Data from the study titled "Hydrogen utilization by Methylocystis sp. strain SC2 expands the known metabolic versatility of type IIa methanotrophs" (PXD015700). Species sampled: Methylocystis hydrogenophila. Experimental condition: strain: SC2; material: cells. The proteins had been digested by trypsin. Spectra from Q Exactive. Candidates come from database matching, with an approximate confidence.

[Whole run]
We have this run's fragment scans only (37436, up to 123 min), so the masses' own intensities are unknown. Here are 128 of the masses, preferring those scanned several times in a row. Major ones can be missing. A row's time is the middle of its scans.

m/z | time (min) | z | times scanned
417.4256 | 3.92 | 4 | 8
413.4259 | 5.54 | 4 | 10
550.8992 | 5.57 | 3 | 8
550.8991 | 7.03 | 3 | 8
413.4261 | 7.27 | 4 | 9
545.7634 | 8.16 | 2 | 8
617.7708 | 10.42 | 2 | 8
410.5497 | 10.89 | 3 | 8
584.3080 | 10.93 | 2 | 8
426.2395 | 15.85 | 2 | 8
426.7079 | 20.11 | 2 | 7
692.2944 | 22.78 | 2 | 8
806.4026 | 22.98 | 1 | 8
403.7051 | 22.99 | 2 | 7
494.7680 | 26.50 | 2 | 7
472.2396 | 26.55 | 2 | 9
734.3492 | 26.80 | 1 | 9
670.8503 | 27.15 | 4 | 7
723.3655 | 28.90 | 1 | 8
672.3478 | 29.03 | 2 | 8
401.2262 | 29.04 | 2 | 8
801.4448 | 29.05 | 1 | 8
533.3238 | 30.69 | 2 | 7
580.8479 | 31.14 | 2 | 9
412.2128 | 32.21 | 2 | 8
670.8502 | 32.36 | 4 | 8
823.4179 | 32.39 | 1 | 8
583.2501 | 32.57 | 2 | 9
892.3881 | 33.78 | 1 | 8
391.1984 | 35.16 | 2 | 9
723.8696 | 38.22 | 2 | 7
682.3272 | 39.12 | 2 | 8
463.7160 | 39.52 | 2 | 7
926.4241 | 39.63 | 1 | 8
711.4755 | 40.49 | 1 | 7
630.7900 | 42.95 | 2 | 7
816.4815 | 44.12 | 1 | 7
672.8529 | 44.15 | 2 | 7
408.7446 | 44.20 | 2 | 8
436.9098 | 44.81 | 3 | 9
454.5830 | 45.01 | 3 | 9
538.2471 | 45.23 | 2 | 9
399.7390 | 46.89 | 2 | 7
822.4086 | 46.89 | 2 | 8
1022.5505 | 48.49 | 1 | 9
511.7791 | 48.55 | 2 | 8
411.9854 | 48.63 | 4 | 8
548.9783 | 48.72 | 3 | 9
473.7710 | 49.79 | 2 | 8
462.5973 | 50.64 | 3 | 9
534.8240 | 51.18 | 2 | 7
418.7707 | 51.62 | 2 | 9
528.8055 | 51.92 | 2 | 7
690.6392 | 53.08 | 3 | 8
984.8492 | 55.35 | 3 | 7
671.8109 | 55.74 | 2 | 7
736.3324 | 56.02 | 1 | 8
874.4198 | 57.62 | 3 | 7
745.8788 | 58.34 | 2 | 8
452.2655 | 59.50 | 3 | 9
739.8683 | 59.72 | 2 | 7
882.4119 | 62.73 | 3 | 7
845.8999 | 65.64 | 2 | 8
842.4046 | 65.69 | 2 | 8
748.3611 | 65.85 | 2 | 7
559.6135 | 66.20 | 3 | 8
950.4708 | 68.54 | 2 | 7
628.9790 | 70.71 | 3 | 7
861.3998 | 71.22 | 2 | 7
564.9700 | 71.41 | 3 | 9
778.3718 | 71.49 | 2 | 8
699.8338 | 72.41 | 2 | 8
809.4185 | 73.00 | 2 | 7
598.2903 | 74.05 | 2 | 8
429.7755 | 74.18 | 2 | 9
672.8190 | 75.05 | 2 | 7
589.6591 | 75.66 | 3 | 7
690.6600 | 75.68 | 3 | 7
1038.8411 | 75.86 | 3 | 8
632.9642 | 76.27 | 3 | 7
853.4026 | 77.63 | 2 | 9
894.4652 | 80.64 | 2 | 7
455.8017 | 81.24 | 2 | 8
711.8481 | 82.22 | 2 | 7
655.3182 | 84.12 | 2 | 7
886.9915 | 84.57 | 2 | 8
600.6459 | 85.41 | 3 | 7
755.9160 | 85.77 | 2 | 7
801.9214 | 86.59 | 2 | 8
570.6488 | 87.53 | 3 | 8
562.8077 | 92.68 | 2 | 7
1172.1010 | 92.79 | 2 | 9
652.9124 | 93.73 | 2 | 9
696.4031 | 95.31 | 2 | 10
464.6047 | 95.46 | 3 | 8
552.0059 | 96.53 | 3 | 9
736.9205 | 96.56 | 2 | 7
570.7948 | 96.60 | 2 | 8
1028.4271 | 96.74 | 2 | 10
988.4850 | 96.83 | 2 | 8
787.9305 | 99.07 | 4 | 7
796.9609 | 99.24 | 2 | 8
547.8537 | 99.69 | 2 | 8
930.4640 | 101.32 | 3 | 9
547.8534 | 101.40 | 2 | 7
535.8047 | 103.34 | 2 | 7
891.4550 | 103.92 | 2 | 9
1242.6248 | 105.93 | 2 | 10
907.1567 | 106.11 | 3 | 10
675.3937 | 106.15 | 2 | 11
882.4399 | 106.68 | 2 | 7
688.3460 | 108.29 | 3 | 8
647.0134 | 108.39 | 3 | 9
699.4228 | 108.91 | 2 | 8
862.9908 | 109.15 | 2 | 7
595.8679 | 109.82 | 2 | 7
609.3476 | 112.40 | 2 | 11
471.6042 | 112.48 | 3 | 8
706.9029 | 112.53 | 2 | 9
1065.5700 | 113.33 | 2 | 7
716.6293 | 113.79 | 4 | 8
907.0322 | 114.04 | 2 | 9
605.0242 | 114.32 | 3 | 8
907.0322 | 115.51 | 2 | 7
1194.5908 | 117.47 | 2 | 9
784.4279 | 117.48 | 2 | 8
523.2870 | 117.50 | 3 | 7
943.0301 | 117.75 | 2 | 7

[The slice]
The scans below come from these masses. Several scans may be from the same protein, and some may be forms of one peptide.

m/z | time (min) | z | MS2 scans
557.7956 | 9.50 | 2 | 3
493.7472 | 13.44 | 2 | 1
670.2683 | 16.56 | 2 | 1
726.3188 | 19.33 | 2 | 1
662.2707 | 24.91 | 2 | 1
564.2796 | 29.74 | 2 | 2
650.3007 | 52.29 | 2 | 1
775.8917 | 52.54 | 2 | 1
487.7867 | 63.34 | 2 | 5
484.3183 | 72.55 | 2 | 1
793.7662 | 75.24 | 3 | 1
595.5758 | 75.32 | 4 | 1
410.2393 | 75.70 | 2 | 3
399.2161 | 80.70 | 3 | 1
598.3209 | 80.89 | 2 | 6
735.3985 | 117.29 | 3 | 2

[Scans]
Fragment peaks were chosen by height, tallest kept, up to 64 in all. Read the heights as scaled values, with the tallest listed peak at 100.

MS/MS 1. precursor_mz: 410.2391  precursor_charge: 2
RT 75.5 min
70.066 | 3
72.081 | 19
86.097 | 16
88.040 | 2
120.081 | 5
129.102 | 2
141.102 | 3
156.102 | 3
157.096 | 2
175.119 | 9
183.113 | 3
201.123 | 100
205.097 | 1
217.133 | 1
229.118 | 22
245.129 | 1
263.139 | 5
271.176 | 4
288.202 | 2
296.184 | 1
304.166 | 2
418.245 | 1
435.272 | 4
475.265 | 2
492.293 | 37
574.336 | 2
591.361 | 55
Peptide call: DIVGFLR (0.95)
Marked peaks: imm. V = 72.081, imm. L/I = 86.097, a1 = 88.040, imm. F = 120.081, int. VG-CO = 129.102, int. VG = 157.096, y1 = 175.119, a2 = 201.123, int. GF = 205.097, b2 = 229.118, y2-NH3 = 271.176, y2 = 288.202, y5²⁺ = 296.184, int. VGF = 304.166, y3-NH3 = 418.245, y3 = 435.272, y4-NH3 = 475.265, y4 = 492.293, y5-NH3 = 574.336, y5 = 591.361

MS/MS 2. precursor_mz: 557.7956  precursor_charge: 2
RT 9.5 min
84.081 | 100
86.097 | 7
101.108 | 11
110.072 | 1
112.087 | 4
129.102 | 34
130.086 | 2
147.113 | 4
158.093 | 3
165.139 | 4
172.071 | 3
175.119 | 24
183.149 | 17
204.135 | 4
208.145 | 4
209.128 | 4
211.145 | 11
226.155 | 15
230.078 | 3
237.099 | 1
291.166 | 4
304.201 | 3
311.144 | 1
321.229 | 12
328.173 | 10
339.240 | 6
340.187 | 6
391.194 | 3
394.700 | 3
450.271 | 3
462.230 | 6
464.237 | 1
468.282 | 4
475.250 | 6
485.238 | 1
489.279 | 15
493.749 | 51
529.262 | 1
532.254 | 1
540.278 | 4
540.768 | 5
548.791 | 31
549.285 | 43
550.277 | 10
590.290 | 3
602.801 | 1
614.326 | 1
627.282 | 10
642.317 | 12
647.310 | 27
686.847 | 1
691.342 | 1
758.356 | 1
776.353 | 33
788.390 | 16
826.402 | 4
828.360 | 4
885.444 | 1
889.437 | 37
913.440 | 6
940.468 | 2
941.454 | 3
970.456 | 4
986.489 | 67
Peptide call: KPLEGQASER (0.99)
Marked peaks: imm. K-NH3 = 84.081, imm. L/I = 86.097, a1 = 101.108, imm. R-NH3 = 112.087, y1-NH3 = 158.093, y1 = 175.119, int. PL-CO = 183.149, b2-H2O = 208.145, b2-NH3 = 209.128, int. PL = 211.145, b2 = 226.155, b3-H2O = 321.229, b3 = 339.240, int. PLE = 340.187, y3 = 391.194, b4-H2O = 450.271, y4 = 462.230, b4 = 468.282, y9-NH3²⁺ = 485.238, y9²⁺ = 493.749, p-H2O²⁺ = 548.791, p-NH3²⁺ = 549.285, y5 = 590.290, y6 = 647.310, y7 = 776.353, y8 = 889.437, b9 = 940.468, y9 = 986.489

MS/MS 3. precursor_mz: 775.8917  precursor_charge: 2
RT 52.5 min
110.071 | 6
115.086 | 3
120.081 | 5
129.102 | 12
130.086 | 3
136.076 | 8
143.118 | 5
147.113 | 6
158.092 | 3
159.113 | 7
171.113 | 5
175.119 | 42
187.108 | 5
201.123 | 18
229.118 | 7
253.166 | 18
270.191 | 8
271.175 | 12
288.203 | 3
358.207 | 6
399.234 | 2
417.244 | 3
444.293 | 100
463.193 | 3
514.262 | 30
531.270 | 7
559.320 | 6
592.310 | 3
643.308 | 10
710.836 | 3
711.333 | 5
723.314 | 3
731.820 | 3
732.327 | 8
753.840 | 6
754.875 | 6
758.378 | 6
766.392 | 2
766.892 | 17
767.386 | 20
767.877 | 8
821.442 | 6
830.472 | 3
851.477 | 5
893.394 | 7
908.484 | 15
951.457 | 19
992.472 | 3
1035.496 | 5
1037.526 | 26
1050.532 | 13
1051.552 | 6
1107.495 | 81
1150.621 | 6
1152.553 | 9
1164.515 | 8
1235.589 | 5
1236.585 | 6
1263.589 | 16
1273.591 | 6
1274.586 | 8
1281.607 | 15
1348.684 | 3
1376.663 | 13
Peptide call: IREDESYVDGVLR (0.99)
Marked peaks: imm. Y = 136.076, y1-NH3 = 158.092, y1 = 175.119, b2-NH3 = 253.166, b2 = 270.191, y2-NH3 = 271.175, y2 = 288.203, b3 = 399.234, y4 = 444.293, b4 = 514.262, y5 = 559.320, b5 = 643.308, y12-NH3²⁺ = 710.836, y12-NH3²⁺ isotope = 711.333, p-H2O²⁺ = 766.892, p-NH3²⁺ = 767.386, b7 = 893.394, y8 = 908.484, b8 = 992.472, y9 = 1037.526, b9 = 1107.495, y10 = 1152.553, b10 = 1164.515, a11 = 1235.589, a11 isotope = 1236.585, b11 = 1263.589, y11 = 1281.607, b12 = 1376.663

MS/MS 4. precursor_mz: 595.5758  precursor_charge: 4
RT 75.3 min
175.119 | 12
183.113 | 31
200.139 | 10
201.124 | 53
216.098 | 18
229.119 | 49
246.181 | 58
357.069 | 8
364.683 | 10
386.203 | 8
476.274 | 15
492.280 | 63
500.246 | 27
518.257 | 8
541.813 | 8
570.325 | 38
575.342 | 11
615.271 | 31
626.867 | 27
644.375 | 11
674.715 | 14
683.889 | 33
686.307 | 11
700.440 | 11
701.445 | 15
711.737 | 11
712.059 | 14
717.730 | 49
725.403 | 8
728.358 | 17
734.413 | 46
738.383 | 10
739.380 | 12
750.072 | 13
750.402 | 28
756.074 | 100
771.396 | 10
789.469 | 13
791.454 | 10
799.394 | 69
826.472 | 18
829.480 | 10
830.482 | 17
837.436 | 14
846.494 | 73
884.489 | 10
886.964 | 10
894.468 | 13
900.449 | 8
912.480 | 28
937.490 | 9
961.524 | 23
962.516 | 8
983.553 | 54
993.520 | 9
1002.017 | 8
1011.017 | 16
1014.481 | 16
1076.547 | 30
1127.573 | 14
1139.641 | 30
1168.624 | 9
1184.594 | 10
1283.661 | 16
Peptide call: LDEVRDALTNIGVHGLTVTEVK (0.99)
Marked peaks: a2 = 201.124, int. TN = 216.098, b2 = 229.119, y2 = 246.181, b6²⁺ = 364.683, int. TNIG = 386.203, y4 = 476.274, y9²⁺ = 492.280, int. DEVR = 500.246, y10²⁺ = 541.813, y11²⁺ = 570.325, y5 = 575.342, y12²⁺ = 626.867, y19³⁺ = 674.715, y13²⁺ = 683.889, y20³⁺ = 717.730, y14-H2O²⁺ = 725.403, b6 = 728.358, y14²⁺ = 734.413, y21³⁺ = 756.074, a7 = 771.396, y7 = 789.469, b7 = 799.394, y16²⁺ = 826.472, y8 = 846.494, a8 = 884.489, b8-H2O = 894.468, b8 = 912.480, y9 = 983.553, b10 = 1127.573, y11 = 1139.641

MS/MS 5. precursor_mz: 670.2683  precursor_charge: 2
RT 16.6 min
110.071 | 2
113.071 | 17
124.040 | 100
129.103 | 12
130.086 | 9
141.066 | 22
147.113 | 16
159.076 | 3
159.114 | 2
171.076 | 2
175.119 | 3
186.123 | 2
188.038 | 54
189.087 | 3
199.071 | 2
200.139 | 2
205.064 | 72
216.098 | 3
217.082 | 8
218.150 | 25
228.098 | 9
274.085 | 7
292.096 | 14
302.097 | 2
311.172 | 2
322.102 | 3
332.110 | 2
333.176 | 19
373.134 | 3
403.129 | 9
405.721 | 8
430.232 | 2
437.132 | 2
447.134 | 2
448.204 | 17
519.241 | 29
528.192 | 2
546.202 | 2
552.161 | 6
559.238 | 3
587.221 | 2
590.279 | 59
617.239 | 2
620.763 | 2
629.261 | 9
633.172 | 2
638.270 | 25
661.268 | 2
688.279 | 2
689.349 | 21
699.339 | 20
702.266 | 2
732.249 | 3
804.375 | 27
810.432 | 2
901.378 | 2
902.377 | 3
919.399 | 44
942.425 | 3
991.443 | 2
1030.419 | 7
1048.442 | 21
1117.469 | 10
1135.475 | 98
Peptide call: GM[+15.9949]SEDDVAADDAK (0.99)
Marked peaks: y1-H2O = 129.103, y1-NH3 = 130.086, b2-CH4SO = 141.066, y1 = 147.113, int. SE-CO = 189.087, int. SE-H2O = 199.071, y2-H2O = 200.139, b2 = 205.064, int. SE = 217.082, y2 = 218.150, b3-CH4SO = 228.098, b3-H2O = 274.085, b3 = 292.096, int. ADD = 302.097, int. SED = 332.110, y3 = 333.176, int. AADD = 373.134, b4-H2O = 403.129, int. SEDD = 447.134, y4 = 448.204, y5 = 519.241, y11-H2O²⁺ = 559.238, y6 = 590.279, p-CH4SO²⁺ = 638.270, p-H2O²⁺ = 661.268, y7 = 689.349, b7-H2O = 732.249, y8 = 804.375, y9-NH3 = 902.377, y9 = 919.399, y10 = 1048.442, y11-H2O = 1117.469, y11 = 1135.475

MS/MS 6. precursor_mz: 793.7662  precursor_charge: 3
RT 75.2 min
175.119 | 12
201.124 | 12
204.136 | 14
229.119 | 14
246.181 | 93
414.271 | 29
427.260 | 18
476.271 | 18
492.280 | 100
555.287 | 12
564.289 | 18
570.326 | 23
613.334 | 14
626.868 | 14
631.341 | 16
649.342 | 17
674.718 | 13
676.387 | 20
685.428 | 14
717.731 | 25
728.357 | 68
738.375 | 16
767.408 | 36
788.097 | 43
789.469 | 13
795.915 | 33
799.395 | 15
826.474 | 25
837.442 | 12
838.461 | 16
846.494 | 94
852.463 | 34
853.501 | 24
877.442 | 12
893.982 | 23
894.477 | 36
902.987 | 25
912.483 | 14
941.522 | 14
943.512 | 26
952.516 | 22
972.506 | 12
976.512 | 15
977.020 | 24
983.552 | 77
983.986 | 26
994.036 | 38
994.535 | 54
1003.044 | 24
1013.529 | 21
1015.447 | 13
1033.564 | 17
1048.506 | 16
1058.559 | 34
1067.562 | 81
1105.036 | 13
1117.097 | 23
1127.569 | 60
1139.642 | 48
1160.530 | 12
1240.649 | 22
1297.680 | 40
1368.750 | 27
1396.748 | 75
Same neutral mass as scan 4, at another charge and at about the same time. Recurring here: scan 4's y9, y9²⁺, y11, y11²⁺, y12²⁺, y16²⁺, y19³⁺ and y20³⁺.
Peptide call: LDEVRDALTNIGVHGLTVTEVK (0.99)
Marked peaks: a2 = 201.124, b2 = 229.119, y2 = 246.181, y4 = 476.271, y9²⁺ = 492.280, b10-H2O²⁺ = 555.287, b10²⁺ = 564.289, y11²⁺ = 570.326, b5 = 613.334, y12²⁺ = 626.868, b12²⁺ = 649.342, y19³⁺ = 674.718, y6 = 676.387, y20³⁺ = 717.731, b6 = 728.357, b14²⁺ = 767.408, p-NH3³⁺ = 788.097, y7 = 789.469, b15²⁺ = 795.915, b7 = 799.395, y16²⁺ = 826.474, y8 = 846.494, b16²⁺ = 852.463, b17-H2O²⁺ = 893.982, b8-H2O = 894.477, b17²⁺ = 902.987, b8 = 912.483, b18-H2O²⁺ = 943.512, b18²⁺ = 952.516, y9 = 983.552, b19-H2O²⁺ = 994.036, b19-NH3²⁺ = 994.535, b19²⁺ = 1003.044, b9 = 1013.529, b20-H2O²⁺ = 1058.559, b20²⁺ = 1067.562, b21²⁺ = 1117.097, b10 = 1127.569, y11 = 1139.642, b11 = 1240.649, b12 = 1297.680, a13 = 1368.750, b13 = 1396.748

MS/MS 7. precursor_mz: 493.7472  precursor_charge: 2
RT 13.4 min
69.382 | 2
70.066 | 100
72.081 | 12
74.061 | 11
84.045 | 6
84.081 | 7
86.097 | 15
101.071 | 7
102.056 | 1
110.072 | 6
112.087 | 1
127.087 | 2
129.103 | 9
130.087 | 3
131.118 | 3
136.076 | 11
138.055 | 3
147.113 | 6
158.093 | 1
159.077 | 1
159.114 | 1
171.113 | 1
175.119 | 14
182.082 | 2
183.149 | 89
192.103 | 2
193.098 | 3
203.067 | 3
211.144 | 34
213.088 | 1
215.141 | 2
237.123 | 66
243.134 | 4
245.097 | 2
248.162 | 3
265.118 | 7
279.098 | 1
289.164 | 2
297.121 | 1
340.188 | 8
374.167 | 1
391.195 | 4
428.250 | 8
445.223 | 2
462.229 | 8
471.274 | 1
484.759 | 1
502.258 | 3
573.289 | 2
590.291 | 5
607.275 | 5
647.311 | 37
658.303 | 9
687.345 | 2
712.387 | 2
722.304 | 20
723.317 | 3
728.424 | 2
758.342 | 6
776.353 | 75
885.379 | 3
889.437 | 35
Relative to scan 2, the neutral mass is about 128.10 Da lighter. Shared peaks include scan 2's y1, y3, y4, y5, y6, y7 and y8. Shifted by that mass: scan 2's b3 to 211.144 (b2 here), b4 to 340.188 (b3 here).
Peptide call: PLEGQASER (0.99)
Marked peaks: imm. P = 70.066, imm. E-H2O = 84.045, imm. L/I = 86.097, imm. Q = 101.071, imm. E = 102.056, imm. R-NH3 = 112.087, y1-NH3 = 158.093, int. AS = 159.077, y1 = 175.119, a2 = 183.149, b2 = 211.144, int. LE-CO = 215.141, int. LE = 243.134, b3 = 340.188, y3-NH3 = 374.167, y3 = 391.195, y8²⁺ = 445.223, y4 = 462.229, y5 = 590.291, y6 = 647.311, y7-H2O = 758.342, y7 = 776.353, y8 = 889.437

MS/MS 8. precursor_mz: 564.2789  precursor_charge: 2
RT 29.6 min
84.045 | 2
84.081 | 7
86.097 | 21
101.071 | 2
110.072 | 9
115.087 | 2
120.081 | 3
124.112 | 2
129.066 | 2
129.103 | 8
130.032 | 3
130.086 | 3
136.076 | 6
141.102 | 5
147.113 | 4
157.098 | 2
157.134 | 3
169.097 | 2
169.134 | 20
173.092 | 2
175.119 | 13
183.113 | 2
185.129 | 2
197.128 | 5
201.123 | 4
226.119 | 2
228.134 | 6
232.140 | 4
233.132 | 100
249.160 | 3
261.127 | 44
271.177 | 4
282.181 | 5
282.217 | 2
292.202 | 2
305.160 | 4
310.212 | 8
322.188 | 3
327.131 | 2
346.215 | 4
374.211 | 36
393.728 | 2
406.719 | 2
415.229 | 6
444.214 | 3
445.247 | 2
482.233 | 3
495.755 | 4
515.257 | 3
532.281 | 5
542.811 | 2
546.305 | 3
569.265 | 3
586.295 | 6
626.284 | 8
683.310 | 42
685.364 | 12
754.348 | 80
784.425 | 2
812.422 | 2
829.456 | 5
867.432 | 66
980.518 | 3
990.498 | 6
Peptide call: none found

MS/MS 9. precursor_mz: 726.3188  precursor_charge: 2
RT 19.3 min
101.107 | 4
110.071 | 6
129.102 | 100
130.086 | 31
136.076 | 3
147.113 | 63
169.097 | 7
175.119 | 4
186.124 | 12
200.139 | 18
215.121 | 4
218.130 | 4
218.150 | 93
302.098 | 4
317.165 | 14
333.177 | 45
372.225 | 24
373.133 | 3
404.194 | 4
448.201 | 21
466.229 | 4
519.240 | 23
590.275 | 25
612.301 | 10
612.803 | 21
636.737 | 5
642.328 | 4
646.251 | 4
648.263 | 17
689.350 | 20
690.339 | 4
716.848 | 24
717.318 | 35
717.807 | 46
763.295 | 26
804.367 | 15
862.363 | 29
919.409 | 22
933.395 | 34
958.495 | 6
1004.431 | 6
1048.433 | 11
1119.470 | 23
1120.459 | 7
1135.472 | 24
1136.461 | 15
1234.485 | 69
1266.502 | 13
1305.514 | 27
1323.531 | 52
Compared with scan 5, the neutral mass is about 112.10 Da heavier. Shared peaks include that scan's y4, y5, y6, y7, y8, y9, y10 and y11. Moved by the same mass: that scan's b2 to 317.165 (b3 here), b3 to 404.194 (b4 here).
Peptide call: KGMSEDDVAADDAK (0.99)
Marked peaks: a1 = 101.107, y1-H2O = 129.102, y1-NH3 = 130.086, y1 = 147.113, b2-NH3 = 169.097, b2 = 186.124, y2-H2O = 200.139, y2 = 218.150, int. ADD = 302.098, b3 = 317.165, y3 = 333.177, int. AADD = 373.133, b4 = 404.194, y4 = 448.201, y5 = 519.240, y6 = 590.275, b6 = 648.263, y7 = 689.350, p-H2O²⁺ = 717.318, p-NH3²⁺ = 717.807, b7 = 763.295, y8 = 804.367, b8 = 862.363, y9 = 919.409, b9 = 933.395, b10 = 1004.431, y10 = 1048.433, b11 = 1119.470, y11 = 1135.472, b12 = 1234.485, y12 = 1266.502, b13 = 1305.514, y13 = 1323.531

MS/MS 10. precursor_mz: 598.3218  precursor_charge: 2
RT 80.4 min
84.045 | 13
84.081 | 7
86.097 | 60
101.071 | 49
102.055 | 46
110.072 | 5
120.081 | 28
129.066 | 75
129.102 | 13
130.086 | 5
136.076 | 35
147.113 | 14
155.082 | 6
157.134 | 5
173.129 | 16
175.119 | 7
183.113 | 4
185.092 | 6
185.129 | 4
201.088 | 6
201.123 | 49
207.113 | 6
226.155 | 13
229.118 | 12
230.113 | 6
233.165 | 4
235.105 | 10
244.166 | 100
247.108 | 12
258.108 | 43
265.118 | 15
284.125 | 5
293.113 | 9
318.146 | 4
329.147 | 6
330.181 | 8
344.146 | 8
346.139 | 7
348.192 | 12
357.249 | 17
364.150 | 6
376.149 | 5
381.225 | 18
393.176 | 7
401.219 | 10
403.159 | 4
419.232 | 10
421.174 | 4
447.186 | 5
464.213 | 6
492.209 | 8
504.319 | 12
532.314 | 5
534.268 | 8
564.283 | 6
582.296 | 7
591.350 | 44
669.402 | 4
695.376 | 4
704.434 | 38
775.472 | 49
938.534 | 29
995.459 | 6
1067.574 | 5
Peptide call: GAEYAISFLPK (0.99)
Marked peaks: imm. E-H2O = 84.045, imm. K-NH3 = 84.081, imm. L/I = 86.097, a2 = 101.071, imm. E = 102.055, imm. F = 120.081, b2 = 129.066, y1-H2O = 129.102, y1-NH3 = 130.086, imm. Y = 136.076, y1 = 147.113, int. AI-CO = 157.134, int. IS-CO = 173.129, int. IS-H2O = 183.113, int. AI = 185.129, int. AE = 201.088, int. IS = 201.123, y2-H2O = 226.155, a3 = 230.113, y2 = 244.166, b3 = 258.108, int. EY-CO = 265.118, int. EY = 293.113, int. AEY-H2O = 346.139, int. YAI = 348.192, y3 = 357.249, int. AEY = 364.150, a4 = 393.176, b4-H2O = 403.159, int. AISF = 419.232, b4 = 421.174, a5 = 464.213, b5 = 492.209, y4 = 504.319, y5 = 591.350, y6 = 704.434, y7 = 775.472, y8 = 938.534, y9 = 1067.574

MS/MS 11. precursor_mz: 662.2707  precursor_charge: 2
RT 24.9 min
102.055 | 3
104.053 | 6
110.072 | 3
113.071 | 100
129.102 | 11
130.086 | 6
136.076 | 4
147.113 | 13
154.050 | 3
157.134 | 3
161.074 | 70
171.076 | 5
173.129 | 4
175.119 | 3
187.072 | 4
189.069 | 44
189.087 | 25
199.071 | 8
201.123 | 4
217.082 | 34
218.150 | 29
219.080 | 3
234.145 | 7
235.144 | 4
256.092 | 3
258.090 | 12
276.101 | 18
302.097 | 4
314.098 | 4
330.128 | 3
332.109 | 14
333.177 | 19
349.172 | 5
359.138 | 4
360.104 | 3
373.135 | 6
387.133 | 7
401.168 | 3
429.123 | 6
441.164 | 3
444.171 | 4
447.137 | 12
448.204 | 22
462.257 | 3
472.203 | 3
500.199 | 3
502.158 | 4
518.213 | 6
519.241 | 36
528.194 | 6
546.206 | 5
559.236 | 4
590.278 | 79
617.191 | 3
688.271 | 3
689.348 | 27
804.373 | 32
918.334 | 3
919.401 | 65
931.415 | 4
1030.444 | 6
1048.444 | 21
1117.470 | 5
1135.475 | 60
Compared with scan 5, this peptide measures about 16.00 Da lighter. Recurring here: scan 5's y4, y5, y6, y7, y8, y9, y10 and y11. Shifted by that mass: that scan's b2 to 189.069, b3 to 276.101.
Peptide call: GMSEDDVAADDAK (0.99)
Marked peaks: imm. E = 102.055, imm. M = 104.053, y1-H2O = 129.102, y1-NH3 = 130.086, y1 = 147.113, a2 = 161.074, int. AD = 187.072, b2 = 189.069, int. SE-CO = 189.087, int. SE-H2O = 199.071, y2-NH3 = 201.123, int. SE = 217.082, y2 = 218.150, int. MS = 219.080, b3-H2O = 258.090, b3 = 276.101, int. ADD = 302.097, int. SED-H2O = 314.098, int. DDV = 330.128, int. SED = 332.109, y3 = 333.177, int. EDD = 360.104, int. AADD = 373.135, b4-H2O = 387.133, int. DDVA = 401.168, int. SEDD = 447.137, y4 = 448.204, b5-H2O = 502.158, y5 = 519.241, y11-H2O²⁺ = 559.236, y6 = 590.278, b6-H2O = 617.191, y7 = 689.348, y8 = 804.373, y9 = 919.401, y10 = 1048.444, y11-H2O = 1117.470, y11 = 1135.475

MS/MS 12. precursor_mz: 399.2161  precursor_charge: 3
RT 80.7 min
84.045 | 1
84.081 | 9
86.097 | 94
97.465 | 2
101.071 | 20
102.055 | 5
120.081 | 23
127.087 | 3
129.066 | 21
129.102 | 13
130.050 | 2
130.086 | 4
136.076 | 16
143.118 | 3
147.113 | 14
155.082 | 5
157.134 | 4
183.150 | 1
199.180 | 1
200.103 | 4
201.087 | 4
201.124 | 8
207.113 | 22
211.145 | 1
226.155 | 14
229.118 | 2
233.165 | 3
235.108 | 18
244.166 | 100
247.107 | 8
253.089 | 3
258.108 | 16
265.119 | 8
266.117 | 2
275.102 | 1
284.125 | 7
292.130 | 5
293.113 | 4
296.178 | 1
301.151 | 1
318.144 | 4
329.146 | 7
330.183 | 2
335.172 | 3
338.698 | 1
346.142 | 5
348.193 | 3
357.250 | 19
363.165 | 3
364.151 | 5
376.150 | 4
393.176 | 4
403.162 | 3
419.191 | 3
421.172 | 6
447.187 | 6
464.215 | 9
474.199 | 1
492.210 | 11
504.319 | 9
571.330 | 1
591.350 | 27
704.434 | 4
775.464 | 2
The same neutral mass as scan 10, at another charge and at about the same time. Recurring here: that scan's b5, y1, y2, y3, y4, y5, y6 and y7.
Peptide call: GAEYAISFLPK (0.99)
Marked peaks: imm. E-H2O = 84.045, imm. K-NH3 = 84.081, imm. L/I = 86.097, a2 = 101.071, imm. E = 102.055, imm. F = 120.081, b2 = 129.066, y1-H2O = 129.102, y1-NH3 = 130.086, imm. Y = 136.076, y1 = 147.113, int. LP-CO = 183.150, int. AE = 201.087, int. IS = 201.124, int. YA-CO = 207.113, int. LP = 211.145, y2-H2O = 226.155, int. YA = 235.108, y2 = 244.166, b3 = 258.108, int. EY-CO = 265.119, int. EY-H2O = 275.102, int. EY = 293.113, y5²⁺ = 296.178, int. AEY-H2O = 346.142, int. YAI = 348.193, y3 = 357.250, int. AEY = 364.151, a4 = 393.176, b4-H2O = 403.162, b4 = 421.172, a5 = 464.215, b5-H2O = 474.199, b5 = 492.210, y4 = 504.319, y5 = 591.350, y6 = 704.434, y7 = 775.464

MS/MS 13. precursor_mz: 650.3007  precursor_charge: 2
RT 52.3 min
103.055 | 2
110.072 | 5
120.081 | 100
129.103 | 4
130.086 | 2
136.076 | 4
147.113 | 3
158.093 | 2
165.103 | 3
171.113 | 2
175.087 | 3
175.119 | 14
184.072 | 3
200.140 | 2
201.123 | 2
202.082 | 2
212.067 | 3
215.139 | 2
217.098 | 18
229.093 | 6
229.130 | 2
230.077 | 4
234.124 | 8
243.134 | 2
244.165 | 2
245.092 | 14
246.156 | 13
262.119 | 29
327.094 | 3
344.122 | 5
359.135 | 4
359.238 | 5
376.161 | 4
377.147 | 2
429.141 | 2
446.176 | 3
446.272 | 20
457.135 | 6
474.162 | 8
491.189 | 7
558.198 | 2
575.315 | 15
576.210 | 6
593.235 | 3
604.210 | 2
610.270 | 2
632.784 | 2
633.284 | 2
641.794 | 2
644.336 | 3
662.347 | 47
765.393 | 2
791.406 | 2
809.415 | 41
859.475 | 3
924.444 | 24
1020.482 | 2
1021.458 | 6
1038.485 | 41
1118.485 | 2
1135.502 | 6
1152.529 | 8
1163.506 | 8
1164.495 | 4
Peptide call: FNNDFSESIAR (0.99)
Marked peaks: imm. F = 120.081, y1-NH3 = 158.093, y1 = 175.119, int. SI = 201.123, int. ND-CO = 202.082, int. NN = 229.093, y2-NH3 = 229.130, int. ND = 230.077, a2 = 234.124, b2-NH3 = 245.092, y2 = 246.156, b2 = 262.119, int. NND = 344.122, b3-NH3 = 359.135, y3 = 359.238, b3 = 376.161, int. NDF = 377.147, y4 = 446.272, b4-NH3 = 474.162, b4 = 491.189, y5 = 575.315, p-NH3²⁺ = 641.794, y6-H2O = 644.336, y6 = 662.347, y7-H2O = 791.406, y7 = 809.415, y8 = 924.444, y9-H2O = 1020.482, y9-NH3 = 1021.458, y9 = 1038.485, y10-NH3 = 1135.502, y10 = 1152.529

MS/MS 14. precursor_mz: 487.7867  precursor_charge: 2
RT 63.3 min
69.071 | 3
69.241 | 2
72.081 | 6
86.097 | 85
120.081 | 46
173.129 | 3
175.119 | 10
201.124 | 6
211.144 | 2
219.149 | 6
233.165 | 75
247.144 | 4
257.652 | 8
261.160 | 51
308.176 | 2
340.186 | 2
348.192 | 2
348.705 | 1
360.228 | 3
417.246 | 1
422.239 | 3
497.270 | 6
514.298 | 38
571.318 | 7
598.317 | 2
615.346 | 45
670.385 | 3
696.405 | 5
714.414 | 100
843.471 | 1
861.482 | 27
Peptide call: IFVTPLER (0.99)
Marked peaks: imm. V = 72.081, imm. L/I = 86.097, imm. F = 120.081, int. VT-CO = 173.129, y1 = 175.119, int. VT = 201.124, int. PL = 211.144, int. FV-CO = 219.149, a2 = 233.165, int. FV = 247.144, y4²⁺ = 257.652, b2 = 261.160, y5²⁺ = 308.176, int. PLE = 340.186, int. FVT = 348.192, y6-H2O²⁺ = 348.705, b3 = 360.228, y3 = 417.246, y7-H2O²⁺ = 422.239, y4-NH3 = 497.270, y4 = 514.298, y5-NH3 = 598.317, y5 = 615.346, y6-H2O = 696.405, y6 = 714.414, y7-H2O = 843.471, y7 = 861.482

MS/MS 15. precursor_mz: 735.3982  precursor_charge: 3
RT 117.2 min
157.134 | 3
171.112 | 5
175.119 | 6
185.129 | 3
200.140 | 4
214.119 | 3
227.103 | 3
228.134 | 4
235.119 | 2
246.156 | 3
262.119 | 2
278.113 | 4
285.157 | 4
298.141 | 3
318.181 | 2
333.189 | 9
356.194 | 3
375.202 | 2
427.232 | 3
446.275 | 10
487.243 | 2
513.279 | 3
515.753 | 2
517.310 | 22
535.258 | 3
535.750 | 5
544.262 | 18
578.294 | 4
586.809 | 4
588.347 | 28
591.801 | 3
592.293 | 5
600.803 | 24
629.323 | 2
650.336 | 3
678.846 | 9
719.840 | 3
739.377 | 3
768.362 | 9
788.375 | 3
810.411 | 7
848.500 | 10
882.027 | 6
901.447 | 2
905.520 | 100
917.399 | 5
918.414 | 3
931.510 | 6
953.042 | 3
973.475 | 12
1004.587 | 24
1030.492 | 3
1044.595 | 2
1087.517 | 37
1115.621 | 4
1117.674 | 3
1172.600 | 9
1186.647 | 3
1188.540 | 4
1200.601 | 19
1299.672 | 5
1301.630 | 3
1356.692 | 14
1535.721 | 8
Peptide call: GLEGRPEAYNLVGIFAALSGR[+14.0157] (0.65) or other (0.35)
Marked peaks: int. AL-CO = 157.134, b2 = 171.112, int. AL = 185.129, int. NL-CO = 200.140, int. PE = 227.103, int. NL = 228.134, y2 = 246.156, int. YN = 278.113, int. PEA = 298.141, int. GIF = 318.181, y3 = 333.189, y4 = 446.275, b9²⁺ = 487.243, b5 = 513.279, y5 = 517.310, b10-H2O²⁺ = 535.258, b10-NH3²⁺ = 535.750, b10²⁺ = 544.262, y6 = 588.347, b11-H2O²⁺ = 591.801, b11-NH3²⁺ = 592.293, b11²⁺ = 600.803, b12²⁺ = 650.336, b13²⁺ = 678.846, b7 = 739.377, b8 = 810.411, y8 = 848.500, y9 = 905.520, b9 = 973.475, y10 = 1004.587, b10 = 1087.517, y11 = 1117.674, a11 = 1172.600, b11 = 1200.601, b12 = 1299.672, b13 = 1356.692

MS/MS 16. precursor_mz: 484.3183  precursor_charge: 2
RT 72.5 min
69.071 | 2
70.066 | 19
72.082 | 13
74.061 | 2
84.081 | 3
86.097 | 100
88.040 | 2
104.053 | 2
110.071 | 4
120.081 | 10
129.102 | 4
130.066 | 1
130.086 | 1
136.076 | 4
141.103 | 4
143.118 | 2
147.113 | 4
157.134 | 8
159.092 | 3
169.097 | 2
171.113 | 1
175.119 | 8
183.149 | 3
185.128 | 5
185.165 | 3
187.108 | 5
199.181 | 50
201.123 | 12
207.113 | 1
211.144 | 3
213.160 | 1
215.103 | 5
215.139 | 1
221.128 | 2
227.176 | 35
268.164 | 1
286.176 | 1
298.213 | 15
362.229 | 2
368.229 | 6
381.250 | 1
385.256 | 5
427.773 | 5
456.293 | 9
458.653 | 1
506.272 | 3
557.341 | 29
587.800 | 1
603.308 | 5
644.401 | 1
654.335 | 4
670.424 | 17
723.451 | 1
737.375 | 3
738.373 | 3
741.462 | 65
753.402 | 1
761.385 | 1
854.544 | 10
Peptide call: ILALTAPLR (0.99)
Marked peaks: imm. P = 70.066, imm. T = 74.061, imm. L/I = 86.097, int. AP-CO = 141.103, int. LA-CO = 157.134, int. AP = 169.097, y1 = 175.119, int. PL-CO = 183.149, int. LA = 185.128, a2 = 199.181, int. PL = 211.144, int. LT = 215.139, b2 = 227.176, int. ALT-H2O = 268.164, int. ALT = 286.176, b3 = 298.213, y7-H2O²⁺ = 362.229, y3-NH3 = 368.229, y3 = 385.256, y8²⁺ = 427.773, y4 = 456.293, y5 = 557.341, y6 = 670.424, y7-H2O = 723.451, y7 = 741.462, y8 = 854.544

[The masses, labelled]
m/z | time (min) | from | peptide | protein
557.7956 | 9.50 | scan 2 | KPLEGQASER | tatA
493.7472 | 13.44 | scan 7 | PLEGQASER | tatA
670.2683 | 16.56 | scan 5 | GM[+15.9949]SEDDVAADDAK | tatA
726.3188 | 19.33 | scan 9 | KGMSEDDVAADDAK | tatA
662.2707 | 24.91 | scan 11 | GMSEDDVAADDAK | tatA
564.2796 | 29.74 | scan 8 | unassigned | -
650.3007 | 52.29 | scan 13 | FNNDFSESIAR | trpS
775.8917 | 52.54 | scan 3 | IREDESYVDGVLR | trpS
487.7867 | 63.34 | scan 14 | IFVTPLER | a variant or close relative of Nitrogen regulatory protein P-II (A0A9W6LRZ1)
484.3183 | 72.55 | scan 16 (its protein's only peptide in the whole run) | ILALTAPLR | Alpha/beta hydrolase (A0ABX6EHS7) (rests on one peptide)
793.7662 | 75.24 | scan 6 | LDEVRDALTNIGVHGLTVTEVK | Nitrogen regulatory protein P-II (A0A9W6LRZ1)
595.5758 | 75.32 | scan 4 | LDEVRDALTNIGVHGLTVTEVK | Nitrogen regulatory protein P-II (A0A9W6LRZ1)
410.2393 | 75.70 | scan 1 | DIVGFLR | trpS
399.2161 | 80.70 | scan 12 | GAEYAISFLPK | Nitrogen regulatory protein P-II (A0A9W6LRZ1)
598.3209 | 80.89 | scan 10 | GAEYAISFLPK | Nitrogen regulatory protein P-II (A0A9W6LRZ1)
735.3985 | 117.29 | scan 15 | GLEGRPEAYNLVGIFAALSGR[+14.0157] (uncertain) | trpS, if the peptide is right

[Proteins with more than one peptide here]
- Scans 1, 3 and 13: 3 peptides of Tryptophan--tRNA ligase (trpS, A0ABX6EJY2, Methylocystis rosea). These scans cover residues 166-176, 307-319 and 338-344 of its 344 residues. Scan 15 may belong here too.
- Scans 2, 5, 7, 9 and 11: 4 peptides of Sec-independent protein translocase protein TatA (tatA, A0A3G8M3N6, Methylocystis rosea). These scans cover residues 42-65 of its 78 residues.
- Scans 4, 6, 10, 12 and 14: 3 peptides of Nitrogen regulatory protein P-II (glnK_1, A0A9W6LRZ1, Methylocystis echinoides) or of its close relatives.